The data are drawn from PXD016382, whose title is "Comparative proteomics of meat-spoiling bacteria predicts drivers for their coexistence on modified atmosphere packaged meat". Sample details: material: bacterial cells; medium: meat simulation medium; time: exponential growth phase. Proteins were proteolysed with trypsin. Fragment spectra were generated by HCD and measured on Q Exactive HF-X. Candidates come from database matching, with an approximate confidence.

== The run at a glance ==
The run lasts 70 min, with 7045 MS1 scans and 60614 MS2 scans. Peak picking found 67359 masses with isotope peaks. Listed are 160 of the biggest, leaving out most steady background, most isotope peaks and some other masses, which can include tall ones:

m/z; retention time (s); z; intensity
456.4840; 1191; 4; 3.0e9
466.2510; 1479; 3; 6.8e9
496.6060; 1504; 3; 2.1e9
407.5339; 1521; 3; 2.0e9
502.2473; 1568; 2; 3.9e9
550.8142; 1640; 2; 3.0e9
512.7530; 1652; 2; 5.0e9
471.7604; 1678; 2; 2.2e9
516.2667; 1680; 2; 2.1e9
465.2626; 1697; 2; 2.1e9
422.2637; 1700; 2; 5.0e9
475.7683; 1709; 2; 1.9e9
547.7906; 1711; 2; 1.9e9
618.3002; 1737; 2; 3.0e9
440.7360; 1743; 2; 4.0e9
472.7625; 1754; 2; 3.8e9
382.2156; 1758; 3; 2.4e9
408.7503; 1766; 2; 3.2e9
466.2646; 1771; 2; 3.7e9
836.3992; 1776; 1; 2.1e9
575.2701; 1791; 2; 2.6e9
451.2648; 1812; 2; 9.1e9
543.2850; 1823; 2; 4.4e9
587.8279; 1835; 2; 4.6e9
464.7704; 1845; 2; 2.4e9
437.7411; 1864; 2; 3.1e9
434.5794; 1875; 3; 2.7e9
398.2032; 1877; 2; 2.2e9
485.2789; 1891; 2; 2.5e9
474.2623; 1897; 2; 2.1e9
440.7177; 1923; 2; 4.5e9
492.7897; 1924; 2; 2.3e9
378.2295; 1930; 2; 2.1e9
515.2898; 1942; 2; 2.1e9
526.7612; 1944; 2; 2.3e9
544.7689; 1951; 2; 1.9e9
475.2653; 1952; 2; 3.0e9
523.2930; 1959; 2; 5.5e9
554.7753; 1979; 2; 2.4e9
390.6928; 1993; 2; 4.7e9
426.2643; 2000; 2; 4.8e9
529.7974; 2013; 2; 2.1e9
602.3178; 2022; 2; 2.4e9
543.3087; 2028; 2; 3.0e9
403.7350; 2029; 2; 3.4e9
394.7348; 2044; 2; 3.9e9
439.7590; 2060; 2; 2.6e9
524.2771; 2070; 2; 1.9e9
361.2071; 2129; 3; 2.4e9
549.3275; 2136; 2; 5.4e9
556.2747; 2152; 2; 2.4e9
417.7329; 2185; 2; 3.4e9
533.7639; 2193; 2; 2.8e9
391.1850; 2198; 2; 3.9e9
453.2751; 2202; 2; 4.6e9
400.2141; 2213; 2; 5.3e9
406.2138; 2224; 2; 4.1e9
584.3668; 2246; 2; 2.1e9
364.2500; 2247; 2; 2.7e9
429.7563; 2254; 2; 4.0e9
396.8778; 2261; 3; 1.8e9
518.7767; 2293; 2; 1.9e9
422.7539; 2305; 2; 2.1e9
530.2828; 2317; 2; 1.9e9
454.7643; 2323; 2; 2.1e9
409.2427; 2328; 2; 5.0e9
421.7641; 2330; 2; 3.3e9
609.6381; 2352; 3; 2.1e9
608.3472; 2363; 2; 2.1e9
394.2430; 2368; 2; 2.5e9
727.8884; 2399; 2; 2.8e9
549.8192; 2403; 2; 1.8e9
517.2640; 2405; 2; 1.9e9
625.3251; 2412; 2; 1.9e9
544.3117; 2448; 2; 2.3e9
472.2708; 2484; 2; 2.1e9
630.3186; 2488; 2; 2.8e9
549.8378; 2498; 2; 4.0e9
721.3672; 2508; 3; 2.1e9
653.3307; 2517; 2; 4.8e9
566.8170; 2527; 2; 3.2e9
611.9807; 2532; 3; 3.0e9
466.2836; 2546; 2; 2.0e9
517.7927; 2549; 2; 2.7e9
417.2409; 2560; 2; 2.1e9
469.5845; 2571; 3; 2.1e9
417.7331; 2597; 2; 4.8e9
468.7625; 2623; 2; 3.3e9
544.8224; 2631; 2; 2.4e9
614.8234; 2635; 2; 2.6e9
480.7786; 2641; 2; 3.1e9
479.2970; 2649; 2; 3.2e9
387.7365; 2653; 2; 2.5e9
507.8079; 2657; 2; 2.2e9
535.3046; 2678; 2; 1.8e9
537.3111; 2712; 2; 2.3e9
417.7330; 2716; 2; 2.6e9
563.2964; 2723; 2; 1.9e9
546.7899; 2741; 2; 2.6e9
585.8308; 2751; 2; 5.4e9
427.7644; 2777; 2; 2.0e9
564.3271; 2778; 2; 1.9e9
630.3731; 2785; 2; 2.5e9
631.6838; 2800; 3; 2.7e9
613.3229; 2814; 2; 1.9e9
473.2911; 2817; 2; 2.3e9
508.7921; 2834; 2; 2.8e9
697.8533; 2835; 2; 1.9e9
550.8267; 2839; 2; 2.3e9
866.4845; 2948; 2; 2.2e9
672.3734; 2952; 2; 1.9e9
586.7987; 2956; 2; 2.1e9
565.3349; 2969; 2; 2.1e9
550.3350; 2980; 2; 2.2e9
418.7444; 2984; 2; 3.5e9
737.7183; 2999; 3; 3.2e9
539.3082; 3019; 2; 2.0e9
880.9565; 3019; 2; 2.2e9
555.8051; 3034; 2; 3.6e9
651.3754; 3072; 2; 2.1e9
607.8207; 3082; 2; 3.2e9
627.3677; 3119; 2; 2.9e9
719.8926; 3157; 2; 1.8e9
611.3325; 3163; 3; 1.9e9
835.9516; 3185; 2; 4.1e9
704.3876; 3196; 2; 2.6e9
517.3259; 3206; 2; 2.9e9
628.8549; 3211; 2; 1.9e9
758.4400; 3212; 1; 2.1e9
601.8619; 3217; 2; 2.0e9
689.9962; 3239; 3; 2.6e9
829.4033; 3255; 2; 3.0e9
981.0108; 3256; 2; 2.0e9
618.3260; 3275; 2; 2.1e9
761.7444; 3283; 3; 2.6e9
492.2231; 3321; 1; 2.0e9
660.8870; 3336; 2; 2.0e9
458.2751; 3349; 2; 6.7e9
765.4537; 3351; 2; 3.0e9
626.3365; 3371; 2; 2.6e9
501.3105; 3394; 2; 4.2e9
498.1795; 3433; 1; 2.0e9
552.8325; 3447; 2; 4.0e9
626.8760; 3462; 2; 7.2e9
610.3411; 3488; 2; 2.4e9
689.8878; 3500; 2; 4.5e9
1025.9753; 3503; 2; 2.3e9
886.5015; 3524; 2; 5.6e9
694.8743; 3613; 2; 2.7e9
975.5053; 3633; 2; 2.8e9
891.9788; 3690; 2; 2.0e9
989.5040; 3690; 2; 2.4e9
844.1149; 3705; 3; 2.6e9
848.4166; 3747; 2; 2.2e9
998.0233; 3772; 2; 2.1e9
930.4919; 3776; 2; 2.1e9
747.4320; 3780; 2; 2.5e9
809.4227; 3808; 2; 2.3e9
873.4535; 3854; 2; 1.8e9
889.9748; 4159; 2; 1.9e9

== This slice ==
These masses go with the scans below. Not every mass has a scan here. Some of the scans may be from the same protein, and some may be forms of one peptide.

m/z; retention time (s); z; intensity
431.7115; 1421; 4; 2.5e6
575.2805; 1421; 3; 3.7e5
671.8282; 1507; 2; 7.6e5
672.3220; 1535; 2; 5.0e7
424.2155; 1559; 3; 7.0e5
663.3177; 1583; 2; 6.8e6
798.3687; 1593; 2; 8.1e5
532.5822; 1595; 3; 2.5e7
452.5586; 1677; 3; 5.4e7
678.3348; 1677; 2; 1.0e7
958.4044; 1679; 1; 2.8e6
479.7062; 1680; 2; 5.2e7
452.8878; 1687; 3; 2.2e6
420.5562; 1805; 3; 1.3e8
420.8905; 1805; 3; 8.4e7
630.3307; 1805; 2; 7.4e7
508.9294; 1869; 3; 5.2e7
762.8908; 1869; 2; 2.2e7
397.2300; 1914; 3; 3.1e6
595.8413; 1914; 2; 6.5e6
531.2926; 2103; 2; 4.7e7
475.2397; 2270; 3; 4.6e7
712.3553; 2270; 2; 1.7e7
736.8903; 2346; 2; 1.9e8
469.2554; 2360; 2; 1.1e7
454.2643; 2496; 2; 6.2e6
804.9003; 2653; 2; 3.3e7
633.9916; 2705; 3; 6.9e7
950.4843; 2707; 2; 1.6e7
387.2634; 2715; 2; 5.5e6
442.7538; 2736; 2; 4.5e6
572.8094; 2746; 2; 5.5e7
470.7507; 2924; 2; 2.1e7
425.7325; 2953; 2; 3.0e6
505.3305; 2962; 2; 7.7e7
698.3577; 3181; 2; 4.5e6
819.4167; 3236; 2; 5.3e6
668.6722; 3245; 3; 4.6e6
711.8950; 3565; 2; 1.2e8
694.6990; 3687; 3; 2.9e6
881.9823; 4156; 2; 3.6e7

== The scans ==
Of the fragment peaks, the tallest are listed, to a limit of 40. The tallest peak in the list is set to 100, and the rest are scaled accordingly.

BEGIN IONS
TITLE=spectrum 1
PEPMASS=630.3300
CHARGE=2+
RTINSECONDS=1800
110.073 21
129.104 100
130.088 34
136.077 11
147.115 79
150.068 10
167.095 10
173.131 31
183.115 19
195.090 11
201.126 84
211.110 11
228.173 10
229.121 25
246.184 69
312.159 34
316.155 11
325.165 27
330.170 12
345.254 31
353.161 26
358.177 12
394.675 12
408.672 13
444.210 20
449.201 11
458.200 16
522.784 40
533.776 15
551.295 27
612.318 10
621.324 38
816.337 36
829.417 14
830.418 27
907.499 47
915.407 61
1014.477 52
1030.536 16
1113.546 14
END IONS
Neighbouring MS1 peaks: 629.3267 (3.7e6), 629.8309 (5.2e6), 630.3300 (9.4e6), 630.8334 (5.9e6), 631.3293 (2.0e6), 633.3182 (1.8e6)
Putative IDs:
  GTGHGDQYVVVK (secure)
Protein: Chaperone protein DnaJ (C122C_0303, A0A9Q3SXK0)
Assignments: [(110.07, "H immonium"), (129.10, "y1-H2O"), (130.09, "y1-NH3"), (136.08, "Y immonium"), (147.12, "y1"), (167.10, "int GH-CO"), (195.09, "int GH"), (228.17, "y2-H2O"), (246.18, "y2"), (325.17, "a4"), (345.25, "y3"), (353.16, "b4"), (408.67, "b8++"), (449.20, "b9-H2O++"), (522.78, "y9++"), (551.30, "y10++"), (621.32, "precursor-H2O++"), (816.34, "b8"), (907.50, "y8"), (915.41, "b9"), (1014.48, "b10"), (1113.55, "b11")]

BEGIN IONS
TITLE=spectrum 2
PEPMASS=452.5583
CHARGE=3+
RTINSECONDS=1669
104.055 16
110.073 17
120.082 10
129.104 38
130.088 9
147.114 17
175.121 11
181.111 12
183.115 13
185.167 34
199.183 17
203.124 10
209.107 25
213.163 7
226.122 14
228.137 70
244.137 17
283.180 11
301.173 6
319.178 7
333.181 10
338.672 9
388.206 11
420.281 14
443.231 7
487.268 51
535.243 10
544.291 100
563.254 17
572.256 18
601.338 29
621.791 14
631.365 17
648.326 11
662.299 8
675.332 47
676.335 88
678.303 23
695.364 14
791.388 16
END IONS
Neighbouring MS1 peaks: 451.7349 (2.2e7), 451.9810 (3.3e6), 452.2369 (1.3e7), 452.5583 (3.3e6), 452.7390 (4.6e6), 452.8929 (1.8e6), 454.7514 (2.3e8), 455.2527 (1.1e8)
Putative IDs:
  IVEDNHLSDADK (secure)
Protein: ABC transporter ATP-binding protein (KIJ12_01440, A0A9Q3SUA7)
Assignments: [(110.07, "H immonium"), (129.10, "y1-H2O"), (130.09, "y1-NH3"), (147.11, "y1"), (185.17, "a2"), (213.16, "b2"), (333.18, "y3"), (535.24, "y5"), (563.25, "y10-H2O++"), (572.26, "y10++"), (621.79, "y11++"), (648.33, "y6")]

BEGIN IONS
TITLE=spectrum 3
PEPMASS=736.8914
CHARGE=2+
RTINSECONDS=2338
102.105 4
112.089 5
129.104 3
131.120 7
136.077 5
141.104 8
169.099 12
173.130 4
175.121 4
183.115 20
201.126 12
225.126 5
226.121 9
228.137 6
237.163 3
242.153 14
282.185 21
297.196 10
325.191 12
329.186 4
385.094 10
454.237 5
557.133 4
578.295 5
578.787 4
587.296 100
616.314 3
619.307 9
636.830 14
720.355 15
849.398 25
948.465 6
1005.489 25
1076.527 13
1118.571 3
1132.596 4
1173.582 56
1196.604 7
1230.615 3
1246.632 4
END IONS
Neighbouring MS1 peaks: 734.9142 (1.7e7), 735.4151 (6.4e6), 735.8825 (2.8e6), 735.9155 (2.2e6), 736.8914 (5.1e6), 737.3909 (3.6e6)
Putative IDs:
  VTVPAGVETGQQMR (secure)
Protein: Chaperone protein DnaJ (C122C_0303, A0A9Q3SXK0)
Assignments: [(112.09, "R-NH3 immonium"), (141.10, "int PA-CO"), (169.10, "int PA"), (173.13, "a2"), (175.12, "y1"), (183.12, "b2-H2O"), (201.13, "b2"), (226.12, "int PAG"), (228.14, "int AGV"), (282.19, "b3-H2O"), (325.19, "int VPAG"), (454.24, "int PAGVE"), (578.30, "y11-H2O++"), (578.79, "y11-NH3++"), (587.30, "y11++"), (619.31, "y5"), (636.83, "y12++"), (720.36, "y6"), (849.40, "y7"), (948.47, "y8"), (1005.49, "y9"), (1076.53, "y10"), (1173.58, "y11")]

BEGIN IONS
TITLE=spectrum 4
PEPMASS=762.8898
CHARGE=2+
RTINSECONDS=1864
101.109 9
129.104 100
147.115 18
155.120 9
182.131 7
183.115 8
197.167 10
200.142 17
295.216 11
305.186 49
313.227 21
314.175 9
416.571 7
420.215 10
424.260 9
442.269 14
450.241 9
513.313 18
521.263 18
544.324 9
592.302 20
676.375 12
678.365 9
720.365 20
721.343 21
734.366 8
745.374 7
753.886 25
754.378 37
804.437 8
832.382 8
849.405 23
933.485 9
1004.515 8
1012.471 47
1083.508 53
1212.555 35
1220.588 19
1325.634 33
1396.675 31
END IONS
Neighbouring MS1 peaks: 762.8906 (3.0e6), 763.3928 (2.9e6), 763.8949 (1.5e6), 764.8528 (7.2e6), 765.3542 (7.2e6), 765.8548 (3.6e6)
Putative IDs:
  KALEAYQEATDGTK (secure)
Protein: Chaperone protein DnaJ (C122C_0303, A0A9Q3SXK0)
Assignments: [(101.11, "a1"), (129.10, "y1-H2O"), (147.12, "y1"), (182.13, "b2-H2O"), (183.12, "b2-NH3"), (200.14, "b2"), (295.22, "b3-H2O"), (305.19, "y3"), (313.23, "b3"), (314.18, "int ALE"), (420.22, "y4"), (424.26, "b4-H2O"), (442.27, "b4"), (513.31, "b5"), (521.26, "y5"), (592.30, "y6"), (676.38, "b6"), (721.34, "y7"), (753.89, "precursor-H2O++"), (754.38, "precursor-NH3++"), (804.44, "b7"), (832.38, "y8-NH3"), (849.41, "y8"), (933.49, "b8"), (1004.52, "b9"), (1012.47, "y9"), (1083.51, "y10"), (1212.56, "y11"), (1220.59, "b11"), (1325.63, "y12"), (1396.68, "y13")]

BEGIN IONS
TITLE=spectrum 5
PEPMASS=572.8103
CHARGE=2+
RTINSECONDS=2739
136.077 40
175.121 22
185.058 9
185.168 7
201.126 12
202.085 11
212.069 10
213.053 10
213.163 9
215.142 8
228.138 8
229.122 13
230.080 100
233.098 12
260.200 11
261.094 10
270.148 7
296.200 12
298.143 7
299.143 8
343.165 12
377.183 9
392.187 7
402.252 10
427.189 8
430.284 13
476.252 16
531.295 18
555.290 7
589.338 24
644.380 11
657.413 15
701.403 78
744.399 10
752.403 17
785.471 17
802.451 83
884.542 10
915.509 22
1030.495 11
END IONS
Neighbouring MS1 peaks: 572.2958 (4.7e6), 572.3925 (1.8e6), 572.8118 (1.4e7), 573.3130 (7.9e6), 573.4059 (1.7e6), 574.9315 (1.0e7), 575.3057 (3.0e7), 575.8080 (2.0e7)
Putative IDs:
  DNLTGLENIR (secure)
Protein: ABC transporter ATP-binding protein (KIJ12_01440, A0A9Q3SUA7)
Assignments: [(175.12, "y1"), (202.09, "a2"), (212.07, "b2-H2O"), (213.05, "b2-NH3"), (215.14, "int LT"), (228.14, "int NL"), (230.08, "b2"), (343.17, "b3"), (402.25, "y3"), (427.19, "b4-NH3"), (531.30, "y4"), (644.38, "y5"), (701.40, "y6"), (802.45, "y7")]
Likely also present: EMVQNIAALR, 2+, precursor 572.82. Ions: b2 261.09, y4 430.28, y6 657.41, y7 785.47, y8 884.54

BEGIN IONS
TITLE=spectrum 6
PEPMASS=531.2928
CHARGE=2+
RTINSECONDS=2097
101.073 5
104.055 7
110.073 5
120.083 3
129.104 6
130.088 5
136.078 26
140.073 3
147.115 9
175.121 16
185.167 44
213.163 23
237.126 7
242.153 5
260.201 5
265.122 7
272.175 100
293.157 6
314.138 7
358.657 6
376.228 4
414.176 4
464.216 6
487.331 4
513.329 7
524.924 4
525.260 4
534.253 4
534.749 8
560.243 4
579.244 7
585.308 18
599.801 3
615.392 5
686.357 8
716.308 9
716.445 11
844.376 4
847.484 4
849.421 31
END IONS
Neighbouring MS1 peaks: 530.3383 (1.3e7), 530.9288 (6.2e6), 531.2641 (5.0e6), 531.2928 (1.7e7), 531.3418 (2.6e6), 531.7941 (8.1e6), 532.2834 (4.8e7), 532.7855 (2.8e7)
Putative IDs:
  IVYTPTDPR (secure)
Protein: ABC transporter ATP-binding protein (KIJ12_01440, A0A9Q3SUA7)
Assignments: [(136.08, "Y immonium"), (175.12, "y1"), (185.17, "a2"), (213.16, "b2"), (237.13, "int YT-CO"), (265.12, "int YT"), (272.18, "y2"), (293.16, "y5++"), (314.14, "int PTD"), (376.23, "b3"), (585.31, "y5"), (686.36, "y6"), (849.42, "y7")]

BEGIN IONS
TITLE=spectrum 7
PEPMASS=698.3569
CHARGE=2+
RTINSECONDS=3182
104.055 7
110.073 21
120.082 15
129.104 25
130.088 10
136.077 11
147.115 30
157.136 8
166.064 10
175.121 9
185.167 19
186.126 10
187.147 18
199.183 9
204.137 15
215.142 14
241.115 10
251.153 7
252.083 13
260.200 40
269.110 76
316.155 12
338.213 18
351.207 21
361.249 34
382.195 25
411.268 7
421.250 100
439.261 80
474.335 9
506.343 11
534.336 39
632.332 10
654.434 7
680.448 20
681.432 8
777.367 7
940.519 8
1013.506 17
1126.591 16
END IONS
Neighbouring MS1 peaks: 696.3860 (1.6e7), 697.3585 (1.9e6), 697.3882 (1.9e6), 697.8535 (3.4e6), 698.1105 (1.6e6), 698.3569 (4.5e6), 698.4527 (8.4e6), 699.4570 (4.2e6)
Putative IDs:
  MHLSFEEAVFGK at M+1 (secure)
Protein: Chaperone protein DnaJ (C122C_0303, A0A9Q3SXK0)
Assignments: [(104.06, "M immonium"), (110.07, "H immonium"), (120.08, "F immonium"), (129.10, "y1-H2O"), (130.09, "y1-NH3"), (147.12, "y1"), (186.13, "y2-H2O"), (204.14, "y2"), (241.12, "a2"), (269.11, "b2"), (351.21, "y3"), (382.20, "b3"), (632.33, "y11++"), (1013.51, "y9"), (1126.59, "y10")]

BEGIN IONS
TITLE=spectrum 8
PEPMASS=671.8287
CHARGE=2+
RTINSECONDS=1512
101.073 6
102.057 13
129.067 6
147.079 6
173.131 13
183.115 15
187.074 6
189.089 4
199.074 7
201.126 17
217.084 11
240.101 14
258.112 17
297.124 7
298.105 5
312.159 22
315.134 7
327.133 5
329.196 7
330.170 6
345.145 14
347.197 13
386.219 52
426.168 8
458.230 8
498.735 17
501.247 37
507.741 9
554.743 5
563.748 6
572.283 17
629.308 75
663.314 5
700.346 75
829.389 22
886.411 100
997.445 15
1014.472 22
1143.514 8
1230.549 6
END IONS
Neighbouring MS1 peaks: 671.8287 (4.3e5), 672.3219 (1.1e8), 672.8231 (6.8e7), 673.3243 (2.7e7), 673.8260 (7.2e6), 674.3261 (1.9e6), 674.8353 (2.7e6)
Putative IDs:
  LSEQGEAGANGGPR (probable)
Protein: Chaperone protein DnaJ (C122C_0303, A0A9Q3SXK0)
Assignments: [(101.07, "Q immonium"), (102.06, "E immonium"), (173.13, "a2"), (183.12, "b2-H2O"), (201.13, "b2"), (240.10, "int GEA-H2O"), (258.11, "int GEA"), (297.12, "int EQG-H2O"), (312.16, "b3-H2O"), (315.13, "int EQG"), (327.13, "int SEQ-H2O"), (329.20, "y3"), (330.17, "b3"), (345.15, "int SEQ"), (386.22, "y4"), (458.23, "b4"), (498.74, "y11-NH3++"), (663.31, "precursor-NH3++")]

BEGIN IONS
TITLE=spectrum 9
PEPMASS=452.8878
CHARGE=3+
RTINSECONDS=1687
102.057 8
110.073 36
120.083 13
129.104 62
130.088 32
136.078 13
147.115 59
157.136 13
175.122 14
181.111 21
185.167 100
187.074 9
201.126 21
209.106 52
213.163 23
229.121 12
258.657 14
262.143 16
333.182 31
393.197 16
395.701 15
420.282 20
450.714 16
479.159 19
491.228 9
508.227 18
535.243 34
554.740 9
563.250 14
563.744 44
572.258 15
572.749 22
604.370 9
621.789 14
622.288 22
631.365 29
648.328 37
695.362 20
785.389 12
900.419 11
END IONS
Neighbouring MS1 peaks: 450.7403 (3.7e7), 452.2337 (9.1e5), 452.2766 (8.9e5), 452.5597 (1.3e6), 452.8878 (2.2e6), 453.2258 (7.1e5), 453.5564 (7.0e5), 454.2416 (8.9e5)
Compared with scan 2, the neutral mass is about 0.99 Da heavier. The peaks in common include that scan's b2, y1, y3, y5 and y6. Moved by the same mass, divided by the ion's charge: that scan's y10++ to 572.75, y11++ to 622.29.
Putative IDs:
  IVEDN(deam)HLSDADK (secure)
Protein: ABC transporter ATP-binding protein (KIJ12_01440, A0A9Q3SUA7)
Assignments: [(102.06, "E immonium"), (110.07, "H immonium"), (129.10, "y1-H2O"), (130.09, "y1-NH3"), (147.12, "y1"), (185.17, "a2"), (187.07, "int DA"), (201.13, "int LS"), (213.16, "b2"), (229.12, "int VE"), (262.14, "y2"), (333.18, "y3"), (393.20, "y7++"), (450.71, "y8++"), (508.23, "y9++"), (535.24, "y5"), (563.74, "y10-H2O++"), (572.75, "y10++"), (622.29, "y11++"), (648.33, "y6"), (785.39, "y7"), (900.42, "y8")]

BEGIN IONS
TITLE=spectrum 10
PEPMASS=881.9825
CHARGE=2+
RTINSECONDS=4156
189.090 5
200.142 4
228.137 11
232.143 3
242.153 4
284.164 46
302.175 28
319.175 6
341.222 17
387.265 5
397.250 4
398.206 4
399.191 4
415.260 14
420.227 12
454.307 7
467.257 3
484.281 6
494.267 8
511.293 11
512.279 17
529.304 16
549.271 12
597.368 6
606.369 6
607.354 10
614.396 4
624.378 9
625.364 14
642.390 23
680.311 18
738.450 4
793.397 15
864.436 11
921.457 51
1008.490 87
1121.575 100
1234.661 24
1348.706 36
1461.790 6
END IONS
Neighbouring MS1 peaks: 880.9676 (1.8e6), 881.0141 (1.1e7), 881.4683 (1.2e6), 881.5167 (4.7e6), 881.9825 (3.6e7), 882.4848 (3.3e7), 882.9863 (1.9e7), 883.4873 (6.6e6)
Putative IDs:
  STLLNILSGALMETSGR (secure)
Protein: ABC transporter ATP-binding protein (KIJ12_01440, A0A9Q3SUA7)
Assignments: [(189.09, "b2"), (200.14, "int LN-CO"), (228.14, "int LN"), (232.14, "y2"), (242.15, "int GAL"), (284.16, "b3-H2O"), (302.18, "b3"), (319.18, "y3"), (341.22, "int LLN"), (387.27, "a4"), (397.25, "b4-H2O"), (415.26, "b4"), (420.23, "y4"), (454.31, "int LLNI"), (511.29, "b5-H2O"), (512.28, "b5-NH3"), (529.30, "b5"), (549.27, "y5"), (614.40, "a6"), (624.38, "b6-H2O"), (625.36, "b6-NH3"), (642.39, "b6"), (680.31, "y6"), (738.45, "b7-NH3"), (793.40, "y7"), (864.44, "y8"), (921.46, "y9"), (1008.49, "y10"), (1121.58, "y11"), (1234.66, "y12"), (1348.71, "y13"), (1461.79, "y14")]

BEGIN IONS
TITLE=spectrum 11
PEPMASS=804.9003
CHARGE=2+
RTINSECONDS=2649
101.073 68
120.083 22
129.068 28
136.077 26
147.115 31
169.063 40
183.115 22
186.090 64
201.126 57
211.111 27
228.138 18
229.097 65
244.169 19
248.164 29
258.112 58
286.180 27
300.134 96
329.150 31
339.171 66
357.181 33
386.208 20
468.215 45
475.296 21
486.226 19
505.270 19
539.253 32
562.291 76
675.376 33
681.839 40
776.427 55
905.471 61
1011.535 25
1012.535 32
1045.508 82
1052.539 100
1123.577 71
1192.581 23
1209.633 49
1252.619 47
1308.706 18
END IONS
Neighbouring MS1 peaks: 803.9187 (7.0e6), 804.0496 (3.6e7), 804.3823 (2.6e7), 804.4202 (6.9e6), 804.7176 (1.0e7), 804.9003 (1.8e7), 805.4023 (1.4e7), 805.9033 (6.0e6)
Putative IDs:
  EVQEAFETLGTEQK (secure)
Protein: Chaperone protein DnaJ (C122C_0303, A0A9Q3SXK0)
Assignments: [(101.07, "Q immonium"), (120.08, "F immonium"), (147.12, "y1"), (201.13, "a2"), (211.11, "b2-H2O"), (228.14, "int VQ"), (258.11, "int QE"), (329.15, "int QEA"), (339.17, "b3-H2O"), (357.18, "b3"), (386.21, "y3-H2O"), (468.22, "b4-H2O"), (486.23, "b4"), (505.27, "y4"), (539.25, "b5-H2O"), (562.29, "y5"), (675.38, "y6"), (681.84, "y12-H2O++"), (776.43, "y7"), (905.47, "y8"), (1052.54, "y9"), (1123.58, "y10"), (1252.62, "y11")]

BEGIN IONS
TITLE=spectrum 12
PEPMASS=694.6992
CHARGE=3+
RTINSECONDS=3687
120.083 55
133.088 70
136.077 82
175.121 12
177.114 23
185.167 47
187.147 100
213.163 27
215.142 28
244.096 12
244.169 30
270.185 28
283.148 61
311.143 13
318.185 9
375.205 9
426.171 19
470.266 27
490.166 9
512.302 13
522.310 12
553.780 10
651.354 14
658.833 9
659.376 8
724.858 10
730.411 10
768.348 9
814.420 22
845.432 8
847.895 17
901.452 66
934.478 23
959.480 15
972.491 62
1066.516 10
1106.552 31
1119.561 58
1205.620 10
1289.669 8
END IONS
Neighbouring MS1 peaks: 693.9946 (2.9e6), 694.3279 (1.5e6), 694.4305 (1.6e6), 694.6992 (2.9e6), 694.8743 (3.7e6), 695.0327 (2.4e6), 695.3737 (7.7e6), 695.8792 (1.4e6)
Putative IDs:
  TIFFVSHALGQIEEFTDK (uncertain)
Protein: ABC transporter ATP-binding protein (KIJ12_01440, A0A9Q3SUA7), if the peptide is right
Assignments: [(120.08, "F immonium"), (187.15, "a2"), (215.14, "b2"), (311.14, "y5-H2O++"), (768.35, "y6"), (814.42, "b7-H2O"), (934.48, "y16++"), (959.48, "b17-H2O++"), (1066.52, "y9")]

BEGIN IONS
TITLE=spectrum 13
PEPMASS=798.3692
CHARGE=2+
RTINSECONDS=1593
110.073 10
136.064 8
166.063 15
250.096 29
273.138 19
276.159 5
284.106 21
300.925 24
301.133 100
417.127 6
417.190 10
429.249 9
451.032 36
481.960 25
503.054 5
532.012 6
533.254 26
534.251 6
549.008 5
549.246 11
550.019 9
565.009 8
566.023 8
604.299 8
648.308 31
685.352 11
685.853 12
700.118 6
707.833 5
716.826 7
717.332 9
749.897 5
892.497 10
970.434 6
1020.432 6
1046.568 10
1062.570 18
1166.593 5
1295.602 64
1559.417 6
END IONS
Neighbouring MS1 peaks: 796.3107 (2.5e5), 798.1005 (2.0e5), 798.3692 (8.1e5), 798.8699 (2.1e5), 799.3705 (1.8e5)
Putative IDs:
  YHPDLNHDAGAEEK (probable)
Protein: Chaperone protein DnaJ (C122C_0303, A0A9Q3SXK0)
Assignments: [(110.07, "H immonium"), (273.14, "a2"), (276.16, "y2"), (301.13, "b2"), (604.30, "y6"), (648.31, "y12++"), (707.83, "y13-H2O++"), (970.43, "y9"), (1295.60, "y12")]

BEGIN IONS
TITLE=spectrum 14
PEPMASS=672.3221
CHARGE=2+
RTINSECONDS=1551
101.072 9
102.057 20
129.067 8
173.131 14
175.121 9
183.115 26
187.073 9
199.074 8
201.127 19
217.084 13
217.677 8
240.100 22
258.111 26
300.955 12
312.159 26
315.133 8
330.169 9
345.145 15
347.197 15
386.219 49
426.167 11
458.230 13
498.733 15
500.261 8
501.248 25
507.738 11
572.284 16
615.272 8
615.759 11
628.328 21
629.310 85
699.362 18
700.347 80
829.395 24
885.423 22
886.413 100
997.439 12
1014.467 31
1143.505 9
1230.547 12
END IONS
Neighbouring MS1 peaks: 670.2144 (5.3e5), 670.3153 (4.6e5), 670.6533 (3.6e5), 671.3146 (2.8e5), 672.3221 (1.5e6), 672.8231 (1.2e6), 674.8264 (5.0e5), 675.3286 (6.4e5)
Relative to scan 8, the neutral mass is about 0.99 Da heavier. Shared peaks include scan 8's b2, b3, b4 and y4.
Putative IDs:
  LSEQGEAGAN(deam)GGPR (secure)
Protein: Chaperone protein DnaJ (C122C_0303, A0A9Q3SXK0)
Assignments: [(101.07, "Q immonium"), (102.06, "E immonium"), (129.07, "int AG"), (173.13, "a2"), (175.12, "y1"), (183.12, "b2-H2O"), (187.07, "int GE"), (199.07, "int SE-H2O"), (201.13, "b2"), (217.08, "int SE"), (240.10, "int EQ-H2O"), (258.11, "int EQ"), (312.16, "b3-H2O"), (315.13, "int EQG"), (330.17, "b3"), (345.15, "int SEQ"), (386.22, "y4"), (458.23, "b4"), (498.73, "y11-H2O++"), (501.25, "y5"), (507.74, "y11++"), (572.28, "y6"), (629.31, "y7"), (700.35, "y8"), (829.40, "y9"), (886.41, "y10"), (997.44, "b11-H2O"), (1014.47, "y11"), (1143.51, "y12"), (1230.55, "y13")]

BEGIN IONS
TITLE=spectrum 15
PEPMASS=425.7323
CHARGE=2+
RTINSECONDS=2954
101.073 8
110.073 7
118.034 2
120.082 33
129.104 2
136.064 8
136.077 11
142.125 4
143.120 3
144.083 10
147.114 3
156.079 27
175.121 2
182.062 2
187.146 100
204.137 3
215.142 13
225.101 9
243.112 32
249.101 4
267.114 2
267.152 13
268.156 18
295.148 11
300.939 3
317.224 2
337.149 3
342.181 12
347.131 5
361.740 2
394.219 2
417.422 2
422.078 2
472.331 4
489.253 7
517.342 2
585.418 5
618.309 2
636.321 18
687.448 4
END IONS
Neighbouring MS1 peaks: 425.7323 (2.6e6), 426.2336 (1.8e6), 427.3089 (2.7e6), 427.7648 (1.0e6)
Putative IDs:
  TIFFVSH (secure)
Protein: ABC transporter ATP-binding protein (KIJ12_01440, A0A9Q3SUA7)
Assignments: [(110.07, "H immonium"), (120.08, "F immonium"), (156.08, "y1"), (187.15, "a2"), (215.14, "b2"), (225.10, "y2-H2O"), (243.11, "y2"), (267.15, "int FF-CO"), (295.15, "int FF"), (342.18, "y3"), (394.22, "int FFV"), (489.25, "y4"), (618.31, "y5-H2O"), (636.32, "y5")]

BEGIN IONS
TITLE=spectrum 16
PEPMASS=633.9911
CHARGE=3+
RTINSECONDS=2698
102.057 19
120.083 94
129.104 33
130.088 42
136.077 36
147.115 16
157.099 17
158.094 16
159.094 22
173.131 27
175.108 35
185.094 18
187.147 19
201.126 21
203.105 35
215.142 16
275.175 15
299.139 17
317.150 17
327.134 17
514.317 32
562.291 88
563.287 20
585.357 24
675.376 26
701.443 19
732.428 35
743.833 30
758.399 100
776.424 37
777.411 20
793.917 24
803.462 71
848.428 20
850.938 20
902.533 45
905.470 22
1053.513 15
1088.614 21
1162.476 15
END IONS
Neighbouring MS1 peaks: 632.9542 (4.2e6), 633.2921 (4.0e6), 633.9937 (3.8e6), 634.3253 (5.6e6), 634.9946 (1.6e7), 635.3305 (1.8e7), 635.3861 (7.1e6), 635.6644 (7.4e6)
Relative to scan 11, this peptide measures about 291.17 Da heavier. Shared peaks include scan 11's y1, y5, y6, y7 and y8.
Putative IDs:
  YKEVQEAFETLGTEQK (probable)
Protein: Chaperone protein DnaJ (C122C_0303, A0A9Q3SXK0)
Assignments: [(102.06, "E immonium"), (120.08, "F immonium"), (129.10, "y1-H2O"), (130.09, "y1-NH3"), (136.08, "Y immonium"), (147.12, "y1"), (187.15, "int TL-CO"), (215.14, "int TL"), (275.18, "y2"), (562.29, "y5"), (675.38, "y6"), (776.42, "y7"), (848.43, "b7"), (905.47, "y8")]

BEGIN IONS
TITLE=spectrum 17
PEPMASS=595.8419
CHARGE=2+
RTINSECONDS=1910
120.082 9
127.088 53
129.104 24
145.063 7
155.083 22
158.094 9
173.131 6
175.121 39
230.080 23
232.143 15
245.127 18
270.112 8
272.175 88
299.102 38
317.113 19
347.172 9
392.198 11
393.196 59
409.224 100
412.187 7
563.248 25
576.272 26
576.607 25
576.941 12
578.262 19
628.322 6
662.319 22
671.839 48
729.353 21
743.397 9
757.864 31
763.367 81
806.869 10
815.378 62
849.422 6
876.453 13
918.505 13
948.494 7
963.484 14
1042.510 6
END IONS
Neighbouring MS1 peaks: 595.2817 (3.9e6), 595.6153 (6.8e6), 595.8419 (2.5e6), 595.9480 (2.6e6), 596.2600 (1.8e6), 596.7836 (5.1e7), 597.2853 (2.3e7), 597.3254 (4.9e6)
Putative IDs:
  KIVYTPTDPR at M+1 (favoured)
Protein: ABC transporter ATP-binding protein (KIJ12_01440, A0A9Q3SUA7), if the peptide is right
Assignments: [(158.09, "y1-NH3"), (175.12, "y1"), (272.18, "y2"), (849.42, "y7"), (918.51, "b8"), (948.49, "y8")]

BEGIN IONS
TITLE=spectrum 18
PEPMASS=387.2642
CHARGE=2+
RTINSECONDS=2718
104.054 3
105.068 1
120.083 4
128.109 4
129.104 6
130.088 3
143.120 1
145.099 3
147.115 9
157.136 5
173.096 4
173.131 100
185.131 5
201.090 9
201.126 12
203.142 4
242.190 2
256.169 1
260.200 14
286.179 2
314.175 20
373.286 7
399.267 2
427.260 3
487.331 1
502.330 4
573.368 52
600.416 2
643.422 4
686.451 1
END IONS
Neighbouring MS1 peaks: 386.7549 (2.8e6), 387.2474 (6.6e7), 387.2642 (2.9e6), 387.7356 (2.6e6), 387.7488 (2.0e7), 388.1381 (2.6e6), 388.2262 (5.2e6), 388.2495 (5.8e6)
Putative IDs: unknown

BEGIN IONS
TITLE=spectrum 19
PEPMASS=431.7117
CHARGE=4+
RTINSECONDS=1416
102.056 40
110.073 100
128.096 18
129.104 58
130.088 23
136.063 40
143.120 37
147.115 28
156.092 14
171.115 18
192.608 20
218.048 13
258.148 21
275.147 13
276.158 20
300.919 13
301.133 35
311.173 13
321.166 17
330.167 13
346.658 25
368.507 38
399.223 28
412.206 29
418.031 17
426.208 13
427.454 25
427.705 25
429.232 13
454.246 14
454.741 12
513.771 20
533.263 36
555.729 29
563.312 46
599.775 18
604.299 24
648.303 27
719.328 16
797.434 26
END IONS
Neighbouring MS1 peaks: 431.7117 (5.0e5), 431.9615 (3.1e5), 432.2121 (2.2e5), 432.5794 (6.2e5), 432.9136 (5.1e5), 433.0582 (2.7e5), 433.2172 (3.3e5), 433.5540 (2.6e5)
Relative to scan 13, this peptide measures about 128.09 Da heavier. Shared peaks include that scan's y2, y6 and y12++. Moved by the same mass: that scan's b2 to 429.23 (b3 here).
Putative IDs:
  KYHPDLNHDAGAEEK (secure)
Protein: Chaperone protein DnaJ (C122C_0303, A0A9Q3SXK0)
Assignments: [(102.06, "E immonium"), (110.07, "H immonium"), (129.10, "y1-H2O"), (130.09, "y1-NH3"), (147.12, "y1"), (258.15, "y2-H2O"), (276.16, "y2"), (412.21, "b3-NH3"), (426.21, "b7-NH3++"), (427.45, "precursor-NH3++++"), (427.71, "precursor-NH3++++ iso1"), (429.23, "b3"), (533.26, "y5"), (599.78, "y11++"), (604.30, "y6"), (648.30, "y12++"), (719.33, "y7")]

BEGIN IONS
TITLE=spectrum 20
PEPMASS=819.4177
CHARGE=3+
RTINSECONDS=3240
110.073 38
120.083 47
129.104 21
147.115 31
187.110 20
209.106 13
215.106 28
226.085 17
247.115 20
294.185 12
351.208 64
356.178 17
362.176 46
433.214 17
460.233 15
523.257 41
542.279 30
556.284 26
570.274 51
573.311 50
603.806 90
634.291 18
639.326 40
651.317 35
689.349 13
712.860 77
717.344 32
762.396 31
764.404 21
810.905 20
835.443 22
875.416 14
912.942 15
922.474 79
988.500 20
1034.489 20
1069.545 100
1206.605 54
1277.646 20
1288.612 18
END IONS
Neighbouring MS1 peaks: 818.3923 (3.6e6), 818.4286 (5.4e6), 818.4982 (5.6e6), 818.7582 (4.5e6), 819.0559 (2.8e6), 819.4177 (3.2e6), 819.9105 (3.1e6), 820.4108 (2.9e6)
Putative IDs: unidentified

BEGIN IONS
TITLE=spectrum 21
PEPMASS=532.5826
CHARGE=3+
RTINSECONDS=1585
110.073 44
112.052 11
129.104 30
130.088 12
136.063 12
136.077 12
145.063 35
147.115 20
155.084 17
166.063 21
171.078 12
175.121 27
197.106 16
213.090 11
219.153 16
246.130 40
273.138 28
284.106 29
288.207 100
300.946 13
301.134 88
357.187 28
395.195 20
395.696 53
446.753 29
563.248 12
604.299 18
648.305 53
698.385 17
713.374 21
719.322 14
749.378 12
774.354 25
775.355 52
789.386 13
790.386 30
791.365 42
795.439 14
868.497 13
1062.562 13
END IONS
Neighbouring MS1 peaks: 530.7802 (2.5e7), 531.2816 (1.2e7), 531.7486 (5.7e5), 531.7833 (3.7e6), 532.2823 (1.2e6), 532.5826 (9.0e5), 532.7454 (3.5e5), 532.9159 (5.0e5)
The same neutral mass as scan 13, at another charge and at about the same time. Shared peaks include that scan's b2, y6 and y12++.
Putative IDs:
  YHPDLNHDAGAEEK (probable)
Protein: Chaperone protein DnaJ (C122C_0303, A0A9Q3SXK0)
Assignments: [(110.07, "H immonium"), (129.10, "y1-H2O"), (130.09, "y1-NH3"), (136.08, "Y immonium"), (147.12, "y1"), (273.14, "a2"), (301.13, "b2"), (604.30, "y6"), (648.31, "y12++"), (719.32, "y7")]

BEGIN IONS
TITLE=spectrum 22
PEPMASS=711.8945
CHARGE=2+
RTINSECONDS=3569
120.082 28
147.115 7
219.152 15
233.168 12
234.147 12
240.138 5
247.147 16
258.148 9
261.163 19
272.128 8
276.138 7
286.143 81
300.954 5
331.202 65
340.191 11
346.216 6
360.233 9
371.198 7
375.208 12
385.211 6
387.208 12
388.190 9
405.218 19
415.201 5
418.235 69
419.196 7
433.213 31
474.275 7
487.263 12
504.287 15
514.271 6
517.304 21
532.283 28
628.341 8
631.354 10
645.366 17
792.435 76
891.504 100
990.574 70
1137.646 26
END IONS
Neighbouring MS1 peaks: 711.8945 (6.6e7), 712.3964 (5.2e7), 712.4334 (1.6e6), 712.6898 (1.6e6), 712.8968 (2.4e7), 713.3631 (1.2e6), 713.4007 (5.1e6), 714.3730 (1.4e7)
Putative IDs:
  GDLFVVFQVSPSK (secure)
Protein: Chaperone protein DnaJ (C122C_0303, A0A9Q3SXK0)
Assignments: [(120.08, "F immonium"), (147.12, "y1"), (219.15, "int FV-CO"), (233.17, "int LF-CO"), (234.15, "y2"), (247.15, "int FV"), (258.15, "a3"), (261.16, "int LF"), (272.13, "int SPS"), (276.14, "int FQ"), (286.14, "b3"), (331.20, "y3"), (346.22, "int FVV"), (360.23, "int LFV"), (371.20, "int VSPS"), (375.21, "int VFQ"), (405.22, "a4"), (415.20, "b4-H2O"), (418.24, "y4"), (433.21, "b4"), (474.28, "int VVFQ"), (504.29, "a5"), (514.27, "b5-H2O"), (517.30, "y5"), (532.28, "b5"), (628.34, "y6-NH3"), (631.35, "b6"), (645.37, "y6"), (792.44, "y7"), (891.50, "y8"), (990.57, "y9"), (1137.65, "y10")]

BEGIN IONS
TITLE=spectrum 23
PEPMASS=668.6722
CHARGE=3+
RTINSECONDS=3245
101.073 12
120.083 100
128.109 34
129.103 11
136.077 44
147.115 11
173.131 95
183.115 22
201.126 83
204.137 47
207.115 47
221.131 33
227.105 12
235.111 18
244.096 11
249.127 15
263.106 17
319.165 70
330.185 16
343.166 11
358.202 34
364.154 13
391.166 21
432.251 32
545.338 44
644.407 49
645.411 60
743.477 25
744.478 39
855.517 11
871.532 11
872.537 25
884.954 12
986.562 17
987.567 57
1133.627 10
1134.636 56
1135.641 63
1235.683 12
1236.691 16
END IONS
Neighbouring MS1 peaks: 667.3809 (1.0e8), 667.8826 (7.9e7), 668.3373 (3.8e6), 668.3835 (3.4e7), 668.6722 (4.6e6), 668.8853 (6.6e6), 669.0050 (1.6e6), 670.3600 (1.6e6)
Putative IDs: none found

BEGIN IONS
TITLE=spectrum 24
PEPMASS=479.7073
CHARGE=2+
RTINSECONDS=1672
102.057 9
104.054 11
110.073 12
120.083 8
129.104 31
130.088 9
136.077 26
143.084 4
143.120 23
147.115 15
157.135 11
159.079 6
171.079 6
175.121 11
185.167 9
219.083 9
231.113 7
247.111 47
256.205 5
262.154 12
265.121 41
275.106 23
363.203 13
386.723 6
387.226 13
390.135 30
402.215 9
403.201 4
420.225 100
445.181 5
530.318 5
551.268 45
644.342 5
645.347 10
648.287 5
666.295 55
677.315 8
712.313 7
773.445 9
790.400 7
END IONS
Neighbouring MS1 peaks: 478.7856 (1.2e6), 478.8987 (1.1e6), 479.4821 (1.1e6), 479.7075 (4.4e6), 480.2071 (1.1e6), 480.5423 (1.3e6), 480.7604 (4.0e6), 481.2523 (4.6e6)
Putative IDs:
  EYDMGTSR (secure)
Protein: ABC transporter ATP-binding protein (KIJ12_01440, A0A9Q3SUA7)
Assignments: [(102.06, "a1"), (104.05, "M immonium"), (136.08, "Y immonium"), (159.08, "int GT"), (175.12, "y1"), (262.15, "y2"), (265.12, "a2"), (275.11, "b2-H2O"), (363.20, "y3"), (390.14, "b3-H2O"), (402.22, "y4-H2O"), (403.20, "y4-NH3"), (420.23, "y4"), (551.27, "y5"), (648.29, "y6-H2O"), (666.30, "y6")]

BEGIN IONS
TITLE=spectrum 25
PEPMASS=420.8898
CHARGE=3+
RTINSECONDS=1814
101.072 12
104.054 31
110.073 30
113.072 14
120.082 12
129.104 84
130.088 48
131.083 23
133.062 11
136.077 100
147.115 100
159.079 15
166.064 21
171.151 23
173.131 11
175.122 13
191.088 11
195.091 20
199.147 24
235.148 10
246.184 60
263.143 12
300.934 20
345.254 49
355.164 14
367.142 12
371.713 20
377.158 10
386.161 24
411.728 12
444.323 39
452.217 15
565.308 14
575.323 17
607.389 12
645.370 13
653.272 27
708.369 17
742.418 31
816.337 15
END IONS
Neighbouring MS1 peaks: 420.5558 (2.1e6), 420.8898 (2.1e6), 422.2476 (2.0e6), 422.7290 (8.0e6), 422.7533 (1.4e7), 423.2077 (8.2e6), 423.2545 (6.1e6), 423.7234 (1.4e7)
Putative IDs:
  GTGHGDQYVVVK at M+1 (secure)
Protein: Chaperone protein DnaJ (C122C_0303, A0A9Q3SXK0)
Assignments: [(101.07, "Q immonium"), (110.07, "H immonium"), (129.10, "y1-H2O"), (130.09, "y1-NH3"), (131.08, "a2"), (136.08, "Y immonium"), (147.12, "y1"), (159.08, "b2"), (171.15, "int VV-CO"), (173.13, "y3++"), (195.09, "int GH"), (199.15, "int VV"), (235.15, "int YV-CO"), (246.18, "y2"), (263.14, "int YV"), (345.25, "y3"), (367.14, "int GHGD"), (444.32, "y4"), (607.39, "y5"), (653.27, "b7"), (816.34, "b8")]

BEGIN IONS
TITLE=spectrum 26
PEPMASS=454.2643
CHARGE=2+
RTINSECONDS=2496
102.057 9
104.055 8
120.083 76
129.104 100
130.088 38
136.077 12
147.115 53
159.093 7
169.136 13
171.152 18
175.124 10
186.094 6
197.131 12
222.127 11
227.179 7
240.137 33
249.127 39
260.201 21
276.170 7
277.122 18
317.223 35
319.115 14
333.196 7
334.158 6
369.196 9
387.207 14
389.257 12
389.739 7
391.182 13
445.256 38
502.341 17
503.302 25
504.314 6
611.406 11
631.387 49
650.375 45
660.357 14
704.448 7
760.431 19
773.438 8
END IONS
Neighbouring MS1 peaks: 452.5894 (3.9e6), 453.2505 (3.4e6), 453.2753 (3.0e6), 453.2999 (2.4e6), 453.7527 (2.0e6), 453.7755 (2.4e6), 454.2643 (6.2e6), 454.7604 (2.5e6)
Putative IDs:
  EKFWGLK (probable)
Protein: ABC transporter ATP-binding protein (KIJ12_01440, A0A9Q3SUA7)
Assignments: [(102.06, "a1"), (120.08, "F immonium"), (129.10, "y1-H2O"), (130.09, "y1-NH3"), (147.12, "y1"), (159.09, "W immonium"), (240.14, "b2-H2O"), (260.20, "y2"), (317.22, "y3"), (334.16, "int FW"), (387.21, "b3-H2O"), (389.74, "y6++"), (391.18, "int FWG"), (445.26, "precursor-H2O++"), (503.30, "y4"), (650.38, "y5")]

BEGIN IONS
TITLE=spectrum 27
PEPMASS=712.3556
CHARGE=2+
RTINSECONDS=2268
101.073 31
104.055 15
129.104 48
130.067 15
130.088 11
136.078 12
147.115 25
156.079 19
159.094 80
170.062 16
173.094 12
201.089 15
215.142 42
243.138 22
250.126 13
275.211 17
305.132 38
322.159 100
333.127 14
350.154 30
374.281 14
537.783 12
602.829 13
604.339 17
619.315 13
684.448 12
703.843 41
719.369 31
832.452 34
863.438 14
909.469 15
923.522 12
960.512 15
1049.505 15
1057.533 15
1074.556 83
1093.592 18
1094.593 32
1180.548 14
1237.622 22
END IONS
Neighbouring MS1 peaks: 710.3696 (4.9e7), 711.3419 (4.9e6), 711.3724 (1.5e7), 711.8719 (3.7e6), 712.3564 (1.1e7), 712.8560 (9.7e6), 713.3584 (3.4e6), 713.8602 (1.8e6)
Putative IDs:
  WYNQLDDDVKK (secure)
Protein: ABC transporter ATP-binding protein (KIJ12_01440, A0A9Q3SUA7)
Assignments: [(101.07, "Q immonium"), (129.10, "y1-H2O"), (130.09, "y1-NH3"), (136.08, "Y immonium"), (147.12, "y1"), (159.09, "W immonium"), (275.21, "y2"), (322.16, "a2"), (350.15, "b2"), (374.28, "y3"), (537.78, "y9++"), (604.34, "y5"), (619.32, "y10++"), (703.84, "precursor-NH3++"), (719.37, "y6"), (832.45, "y7"), (960.51, "y8"), (1057.53, "y9-NH3"), (1074.56, "y9"), (1237.62, "y10")]

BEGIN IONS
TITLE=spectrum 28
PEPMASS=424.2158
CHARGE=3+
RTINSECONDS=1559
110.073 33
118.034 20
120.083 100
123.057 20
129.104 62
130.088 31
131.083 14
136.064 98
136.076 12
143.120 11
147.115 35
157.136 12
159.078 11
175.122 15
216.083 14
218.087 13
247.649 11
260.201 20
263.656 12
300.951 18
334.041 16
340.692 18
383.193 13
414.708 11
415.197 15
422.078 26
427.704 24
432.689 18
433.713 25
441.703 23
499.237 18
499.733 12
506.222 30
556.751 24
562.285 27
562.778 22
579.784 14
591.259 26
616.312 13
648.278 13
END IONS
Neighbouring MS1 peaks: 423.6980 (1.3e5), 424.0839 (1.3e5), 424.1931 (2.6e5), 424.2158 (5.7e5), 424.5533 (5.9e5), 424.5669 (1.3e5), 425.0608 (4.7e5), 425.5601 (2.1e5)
Putative IDs:
  FN(deam)RGDGPHEIK (probable)
Protein: Chaperone protein DnaJ (C122C_0303, A0A9Q3SXK0)
Assignments: [(110.07, "H immonium"), (120.08, "F immonium"), (129.10, "y1-H2O"), (130.09, "y1-NH3"), (147.12, "y1"), (260.20, "y2"), (263.66, "y4++"), (340.69, "y6++"), (432.69, "b8-H2O++"), (441.70, "b8++"), (506.22, "b9++"), (562.29, "y10++"), (591.26, "b5"), (648.28, "b6")]

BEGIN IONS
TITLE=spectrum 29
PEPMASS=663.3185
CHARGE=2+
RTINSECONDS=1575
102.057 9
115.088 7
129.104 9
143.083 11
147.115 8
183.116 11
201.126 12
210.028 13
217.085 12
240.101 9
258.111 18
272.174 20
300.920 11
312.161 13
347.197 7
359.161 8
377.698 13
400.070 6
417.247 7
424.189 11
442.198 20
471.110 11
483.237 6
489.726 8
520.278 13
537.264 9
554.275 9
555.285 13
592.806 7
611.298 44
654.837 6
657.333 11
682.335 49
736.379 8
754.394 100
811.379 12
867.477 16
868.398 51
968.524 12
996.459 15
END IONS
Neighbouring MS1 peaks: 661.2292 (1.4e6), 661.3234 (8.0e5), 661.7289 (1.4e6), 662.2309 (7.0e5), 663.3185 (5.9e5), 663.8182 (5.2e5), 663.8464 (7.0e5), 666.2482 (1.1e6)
Relative to scan 14, the neutral mass is about 18.01 Da lighter. The peaks in common include that scan's b2. Shifted by that mass: that scan's y5 to 483.24, y6 to 554.28, y7 to 611.30, y8 to 682.34, y9 to 811.38.
Putative IDs:
  LSEQGEAGAN(-nh3)GGPR (favoured)
Protein: Chaperone protein DnaJ (C122C_0303, A0A9Q3SXK0), if the peptide is right
Assignments: [(102.06, "E immonium"), (183.12, "b2-H2O"), (201.13, "b2"), (240.10, "int GEA-H2O"), (258.11, "int GEA"), (272.17, "y2"), (312.16, "b3-H2O"), (483.24, "y5"), (489.73, "y11-H2O++"), (554.28, "y6"), (611.30, "y7"), (682.34, "y8"), (811.38, "y9"), (868.40, "y10"), (996.46, "y11")]

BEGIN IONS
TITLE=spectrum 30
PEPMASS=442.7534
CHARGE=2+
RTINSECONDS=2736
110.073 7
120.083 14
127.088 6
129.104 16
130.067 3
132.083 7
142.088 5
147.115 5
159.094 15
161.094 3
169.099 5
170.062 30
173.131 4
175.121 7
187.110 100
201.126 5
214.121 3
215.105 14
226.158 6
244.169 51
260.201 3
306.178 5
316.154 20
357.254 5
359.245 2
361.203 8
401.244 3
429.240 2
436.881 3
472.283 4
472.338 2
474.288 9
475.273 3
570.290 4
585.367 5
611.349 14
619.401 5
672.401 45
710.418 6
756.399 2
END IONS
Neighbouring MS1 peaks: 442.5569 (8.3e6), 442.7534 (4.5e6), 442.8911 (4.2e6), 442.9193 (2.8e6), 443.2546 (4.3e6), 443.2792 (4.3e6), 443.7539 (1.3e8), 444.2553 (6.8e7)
Putative IDs: unassigned

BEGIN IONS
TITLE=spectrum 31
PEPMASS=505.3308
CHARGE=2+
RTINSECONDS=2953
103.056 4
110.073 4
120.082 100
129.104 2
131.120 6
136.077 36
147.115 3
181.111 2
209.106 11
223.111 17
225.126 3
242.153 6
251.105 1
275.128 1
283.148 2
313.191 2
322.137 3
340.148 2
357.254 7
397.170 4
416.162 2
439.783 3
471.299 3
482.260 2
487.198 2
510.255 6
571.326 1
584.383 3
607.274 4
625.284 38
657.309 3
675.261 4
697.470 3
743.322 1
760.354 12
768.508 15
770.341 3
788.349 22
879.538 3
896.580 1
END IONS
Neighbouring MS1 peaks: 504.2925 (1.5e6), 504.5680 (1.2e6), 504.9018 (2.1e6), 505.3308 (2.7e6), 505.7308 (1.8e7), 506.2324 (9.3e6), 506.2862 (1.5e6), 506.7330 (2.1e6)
Putative IDs:
  IQAILNPLK (probable)
Protein: ABC transporter ATP-binding protein (KIJ12_01440, A0A9Q3SUA7)
Assignments: [(129.10, "y1-H2O"), (147.12, "y1"), (225.13, "b2-NH3"), (242.15, "b2"), (313.19, "b3"), (357.25, "y3"), (471.30, "y4"), (584.38, "y5"), (697.47, "y6"), (768.51, "y7"), (879.54, "y8-NH3")]

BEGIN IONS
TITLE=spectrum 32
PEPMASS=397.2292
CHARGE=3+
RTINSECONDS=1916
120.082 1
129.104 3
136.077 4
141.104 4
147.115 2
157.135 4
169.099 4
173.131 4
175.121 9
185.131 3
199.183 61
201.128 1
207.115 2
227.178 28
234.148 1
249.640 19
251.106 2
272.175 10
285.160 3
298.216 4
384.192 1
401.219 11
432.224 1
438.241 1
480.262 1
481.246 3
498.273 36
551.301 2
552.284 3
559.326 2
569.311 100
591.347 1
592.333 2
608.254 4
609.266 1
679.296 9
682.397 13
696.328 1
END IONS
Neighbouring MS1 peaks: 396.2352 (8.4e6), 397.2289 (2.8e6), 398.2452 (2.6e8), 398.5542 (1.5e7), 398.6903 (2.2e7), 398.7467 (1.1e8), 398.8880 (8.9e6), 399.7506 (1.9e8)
Putative IDs:
  KIVYTPTDPR (uncertain)
Protein: ABC transporter ATP-binding protein (KIJ12_01440, A0A9Q3SUA7), if the peptide is right
Assignments: [(136.08, "Y immonium"), (175.12, "y1"), (272.18, "y2")]

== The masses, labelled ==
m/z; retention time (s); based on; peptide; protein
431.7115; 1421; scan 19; KYHPDLNHDAGAEEK; Chaperone protein DnaJ (A0A9Q3SXK0)
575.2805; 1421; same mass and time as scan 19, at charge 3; KYHPDLNHDAGAEEK; Chaperone protein DnaJ (A0A9Q3SXK0)
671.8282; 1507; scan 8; LSEQGEAGANGGPR; Chaperone protein DnaJ (A0A9Q3SXK0)
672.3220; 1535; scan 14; LSEQGEAGAN(deam)GGPR; Chaperone protein DnaJ (A0A9Q3SXK0)
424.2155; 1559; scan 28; FN(deam)RGDGPHEIK; Chaperone protein DnaJ (A0A9Q3SXK0)
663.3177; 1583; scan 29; LSEQGEAGAN(-nh3)GGPR (uncertain); Chaperone protein DnaJ (A0A9Q3SXK0), if the peptide is right
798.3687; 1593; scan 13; YHPDLNHDAGAEEK; Chaperone protein DnaJ (A0A9Q3SXK0)
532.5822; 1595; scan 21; YHPDLNHDAGAEEK; Chaperone protein DnaJ (A0A9Q3SXK0)
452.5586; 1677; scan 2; IVEDNHLSDADK; ABC transporter ATP-binding protein (A0A9Q3SUA7)
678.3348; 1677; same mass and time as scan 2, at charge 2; IVEDNHLSDADK; ABC transporter ATP-binding protein (A0A9Q3SUA7)
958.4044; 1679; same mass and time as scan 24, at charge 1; EYDMGTSR; ABC transporter ATP-binding protein (A0A9Q3SUA7)
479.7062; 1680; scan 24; EYDMGTSR; ABC transporter ATP-binding protein (A0A9Q3SUA7)
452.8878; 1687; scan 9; IVEDN(deam)HLSDADK; ABC transporter ATP-binding protein (A0A9Q3SUA7)
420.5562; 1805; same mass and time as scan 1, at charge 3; GTGHGDQYVVVK; Chaperone protein DnaJ (A0A9Q3SXK0)
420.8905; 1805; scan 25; GTGHGDQYVVVK at M+1; Chaperone protein DnaJ (A0A9Q3SXK0)
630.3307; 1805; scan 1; GTGHGDQYVVVK; Chaperone protein DnaJ (A0A9Q3SXK0)
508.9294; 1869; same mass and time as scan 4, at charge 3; KALEAYQEATDGTK; Chaperone protein DnaJ (A0A9Q3SXK0)
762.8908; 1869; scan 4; KALEAYQEATDGTK; Chaperone protein DnaJ (A0A9Q3SXK0)
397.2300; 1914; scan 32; KIVYTPTDPR (uncertain); ABC transporter ATP-binding protein (A0A9Q3SUA7), if the peptide is right
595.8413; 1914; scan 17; KIVYTPTDPR at M+1 (uncertain); ABC transporter ATP-binding protein (A0A9Q3SUA7), if the peptide is right
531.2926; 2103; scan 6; IVYTPTDPR; ABC transporter ATP-binding protein (A0A9Q3SUA7)
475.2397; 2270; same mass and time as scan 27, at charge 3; WYNQLDDDVKK; ABC transporter ATP-binding protein (A0A9Q3SUA7)
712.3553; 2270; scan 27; WYNQLDDDVKK; ABC transporter ATP-binding protein (A0A9Q3SUA7)
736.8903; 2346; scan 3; VTVPAGVETGQQMR; Chaperone protein DnaJ (A0A9Q3SXK0)
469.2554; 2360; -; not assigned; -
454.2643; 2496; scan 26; EKFWGLK; ABC transporter ATP-binding protein (A0A9Q3SUA7)
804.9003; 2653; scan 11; EVQEAFETLGTEQK; Chaperone protein DnaJ (A0A9Q3SXK0)
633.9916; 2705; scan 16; YKEVQEAFETLGTEQK; Chaperone protein DnaJ (A0A9Q3SXK0)
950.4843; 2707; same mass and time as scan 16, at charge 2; YKEVQEAFETLGTEQK; Chaperone protein DnaJ (A0A9Q3SXK0)
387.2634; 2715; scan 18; not assigned; -
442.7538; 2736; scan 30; not assigned; -
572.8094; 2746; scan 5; DNLTGLENIR; ABC transporter ATP-binding protein (A0A9Q3SUA7)
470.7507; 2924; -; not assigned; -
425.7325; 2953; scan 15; TIFFVSH; ABC transporter ATP-binding protein (A0A9Q3SUA7)
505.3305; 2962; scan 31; IQAILNPLK; ABC transporter ATP-binding protein (A0A9Q3SUA7)
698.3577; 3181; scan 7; MHLSFEEAVFGK at M+1; Chaperone protein DnaJ (A0A9Q3SXK0)
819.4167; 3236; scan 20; not assigned; -
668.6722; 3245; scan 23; not assigned; -
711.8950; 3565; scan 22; GDLFVVFQVSPSK; Chaperone protein DnaJ (A0A9Q3SXK0)
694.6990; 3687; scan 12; TIFFVSHALGQIEEFTDK (uncertain); ABC transporter ATP-binding protein (A0A9Q3SUA7), if the peptide is right
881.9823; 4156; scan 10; STLLNILSGALMETSGR; ABC transporter ATP-binding protein (A0A9Q3SUA7)

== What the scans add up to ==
- Scans 1, 3, 4, 7, 8, 11, 13, 14, 16, 19, 21, 22, 25 and 28: 11 peptides of Chaperone protein DnaJ (C122C_0303, A0A9Q3SXK0). These scans cover residues 31-61, 125-136, 142-193, 255-266 and 279-292 of its 300 residues. Scan 29 may belong here too.
- Scans 2, 5, 6, 9, 10, 15, 24, 26, 27 and 31: 9 peptides of ABC transporter ATP-binding protein (KIJ12_01440, A0A9Q3SUA7). These scans cover residues 8-16, 54-61, 65-73, 77-83, 106-122, 140-149, 237-243, 282-292 and 314-325 of its 365 residues. Scans 12, 17 and 32 may belong here too.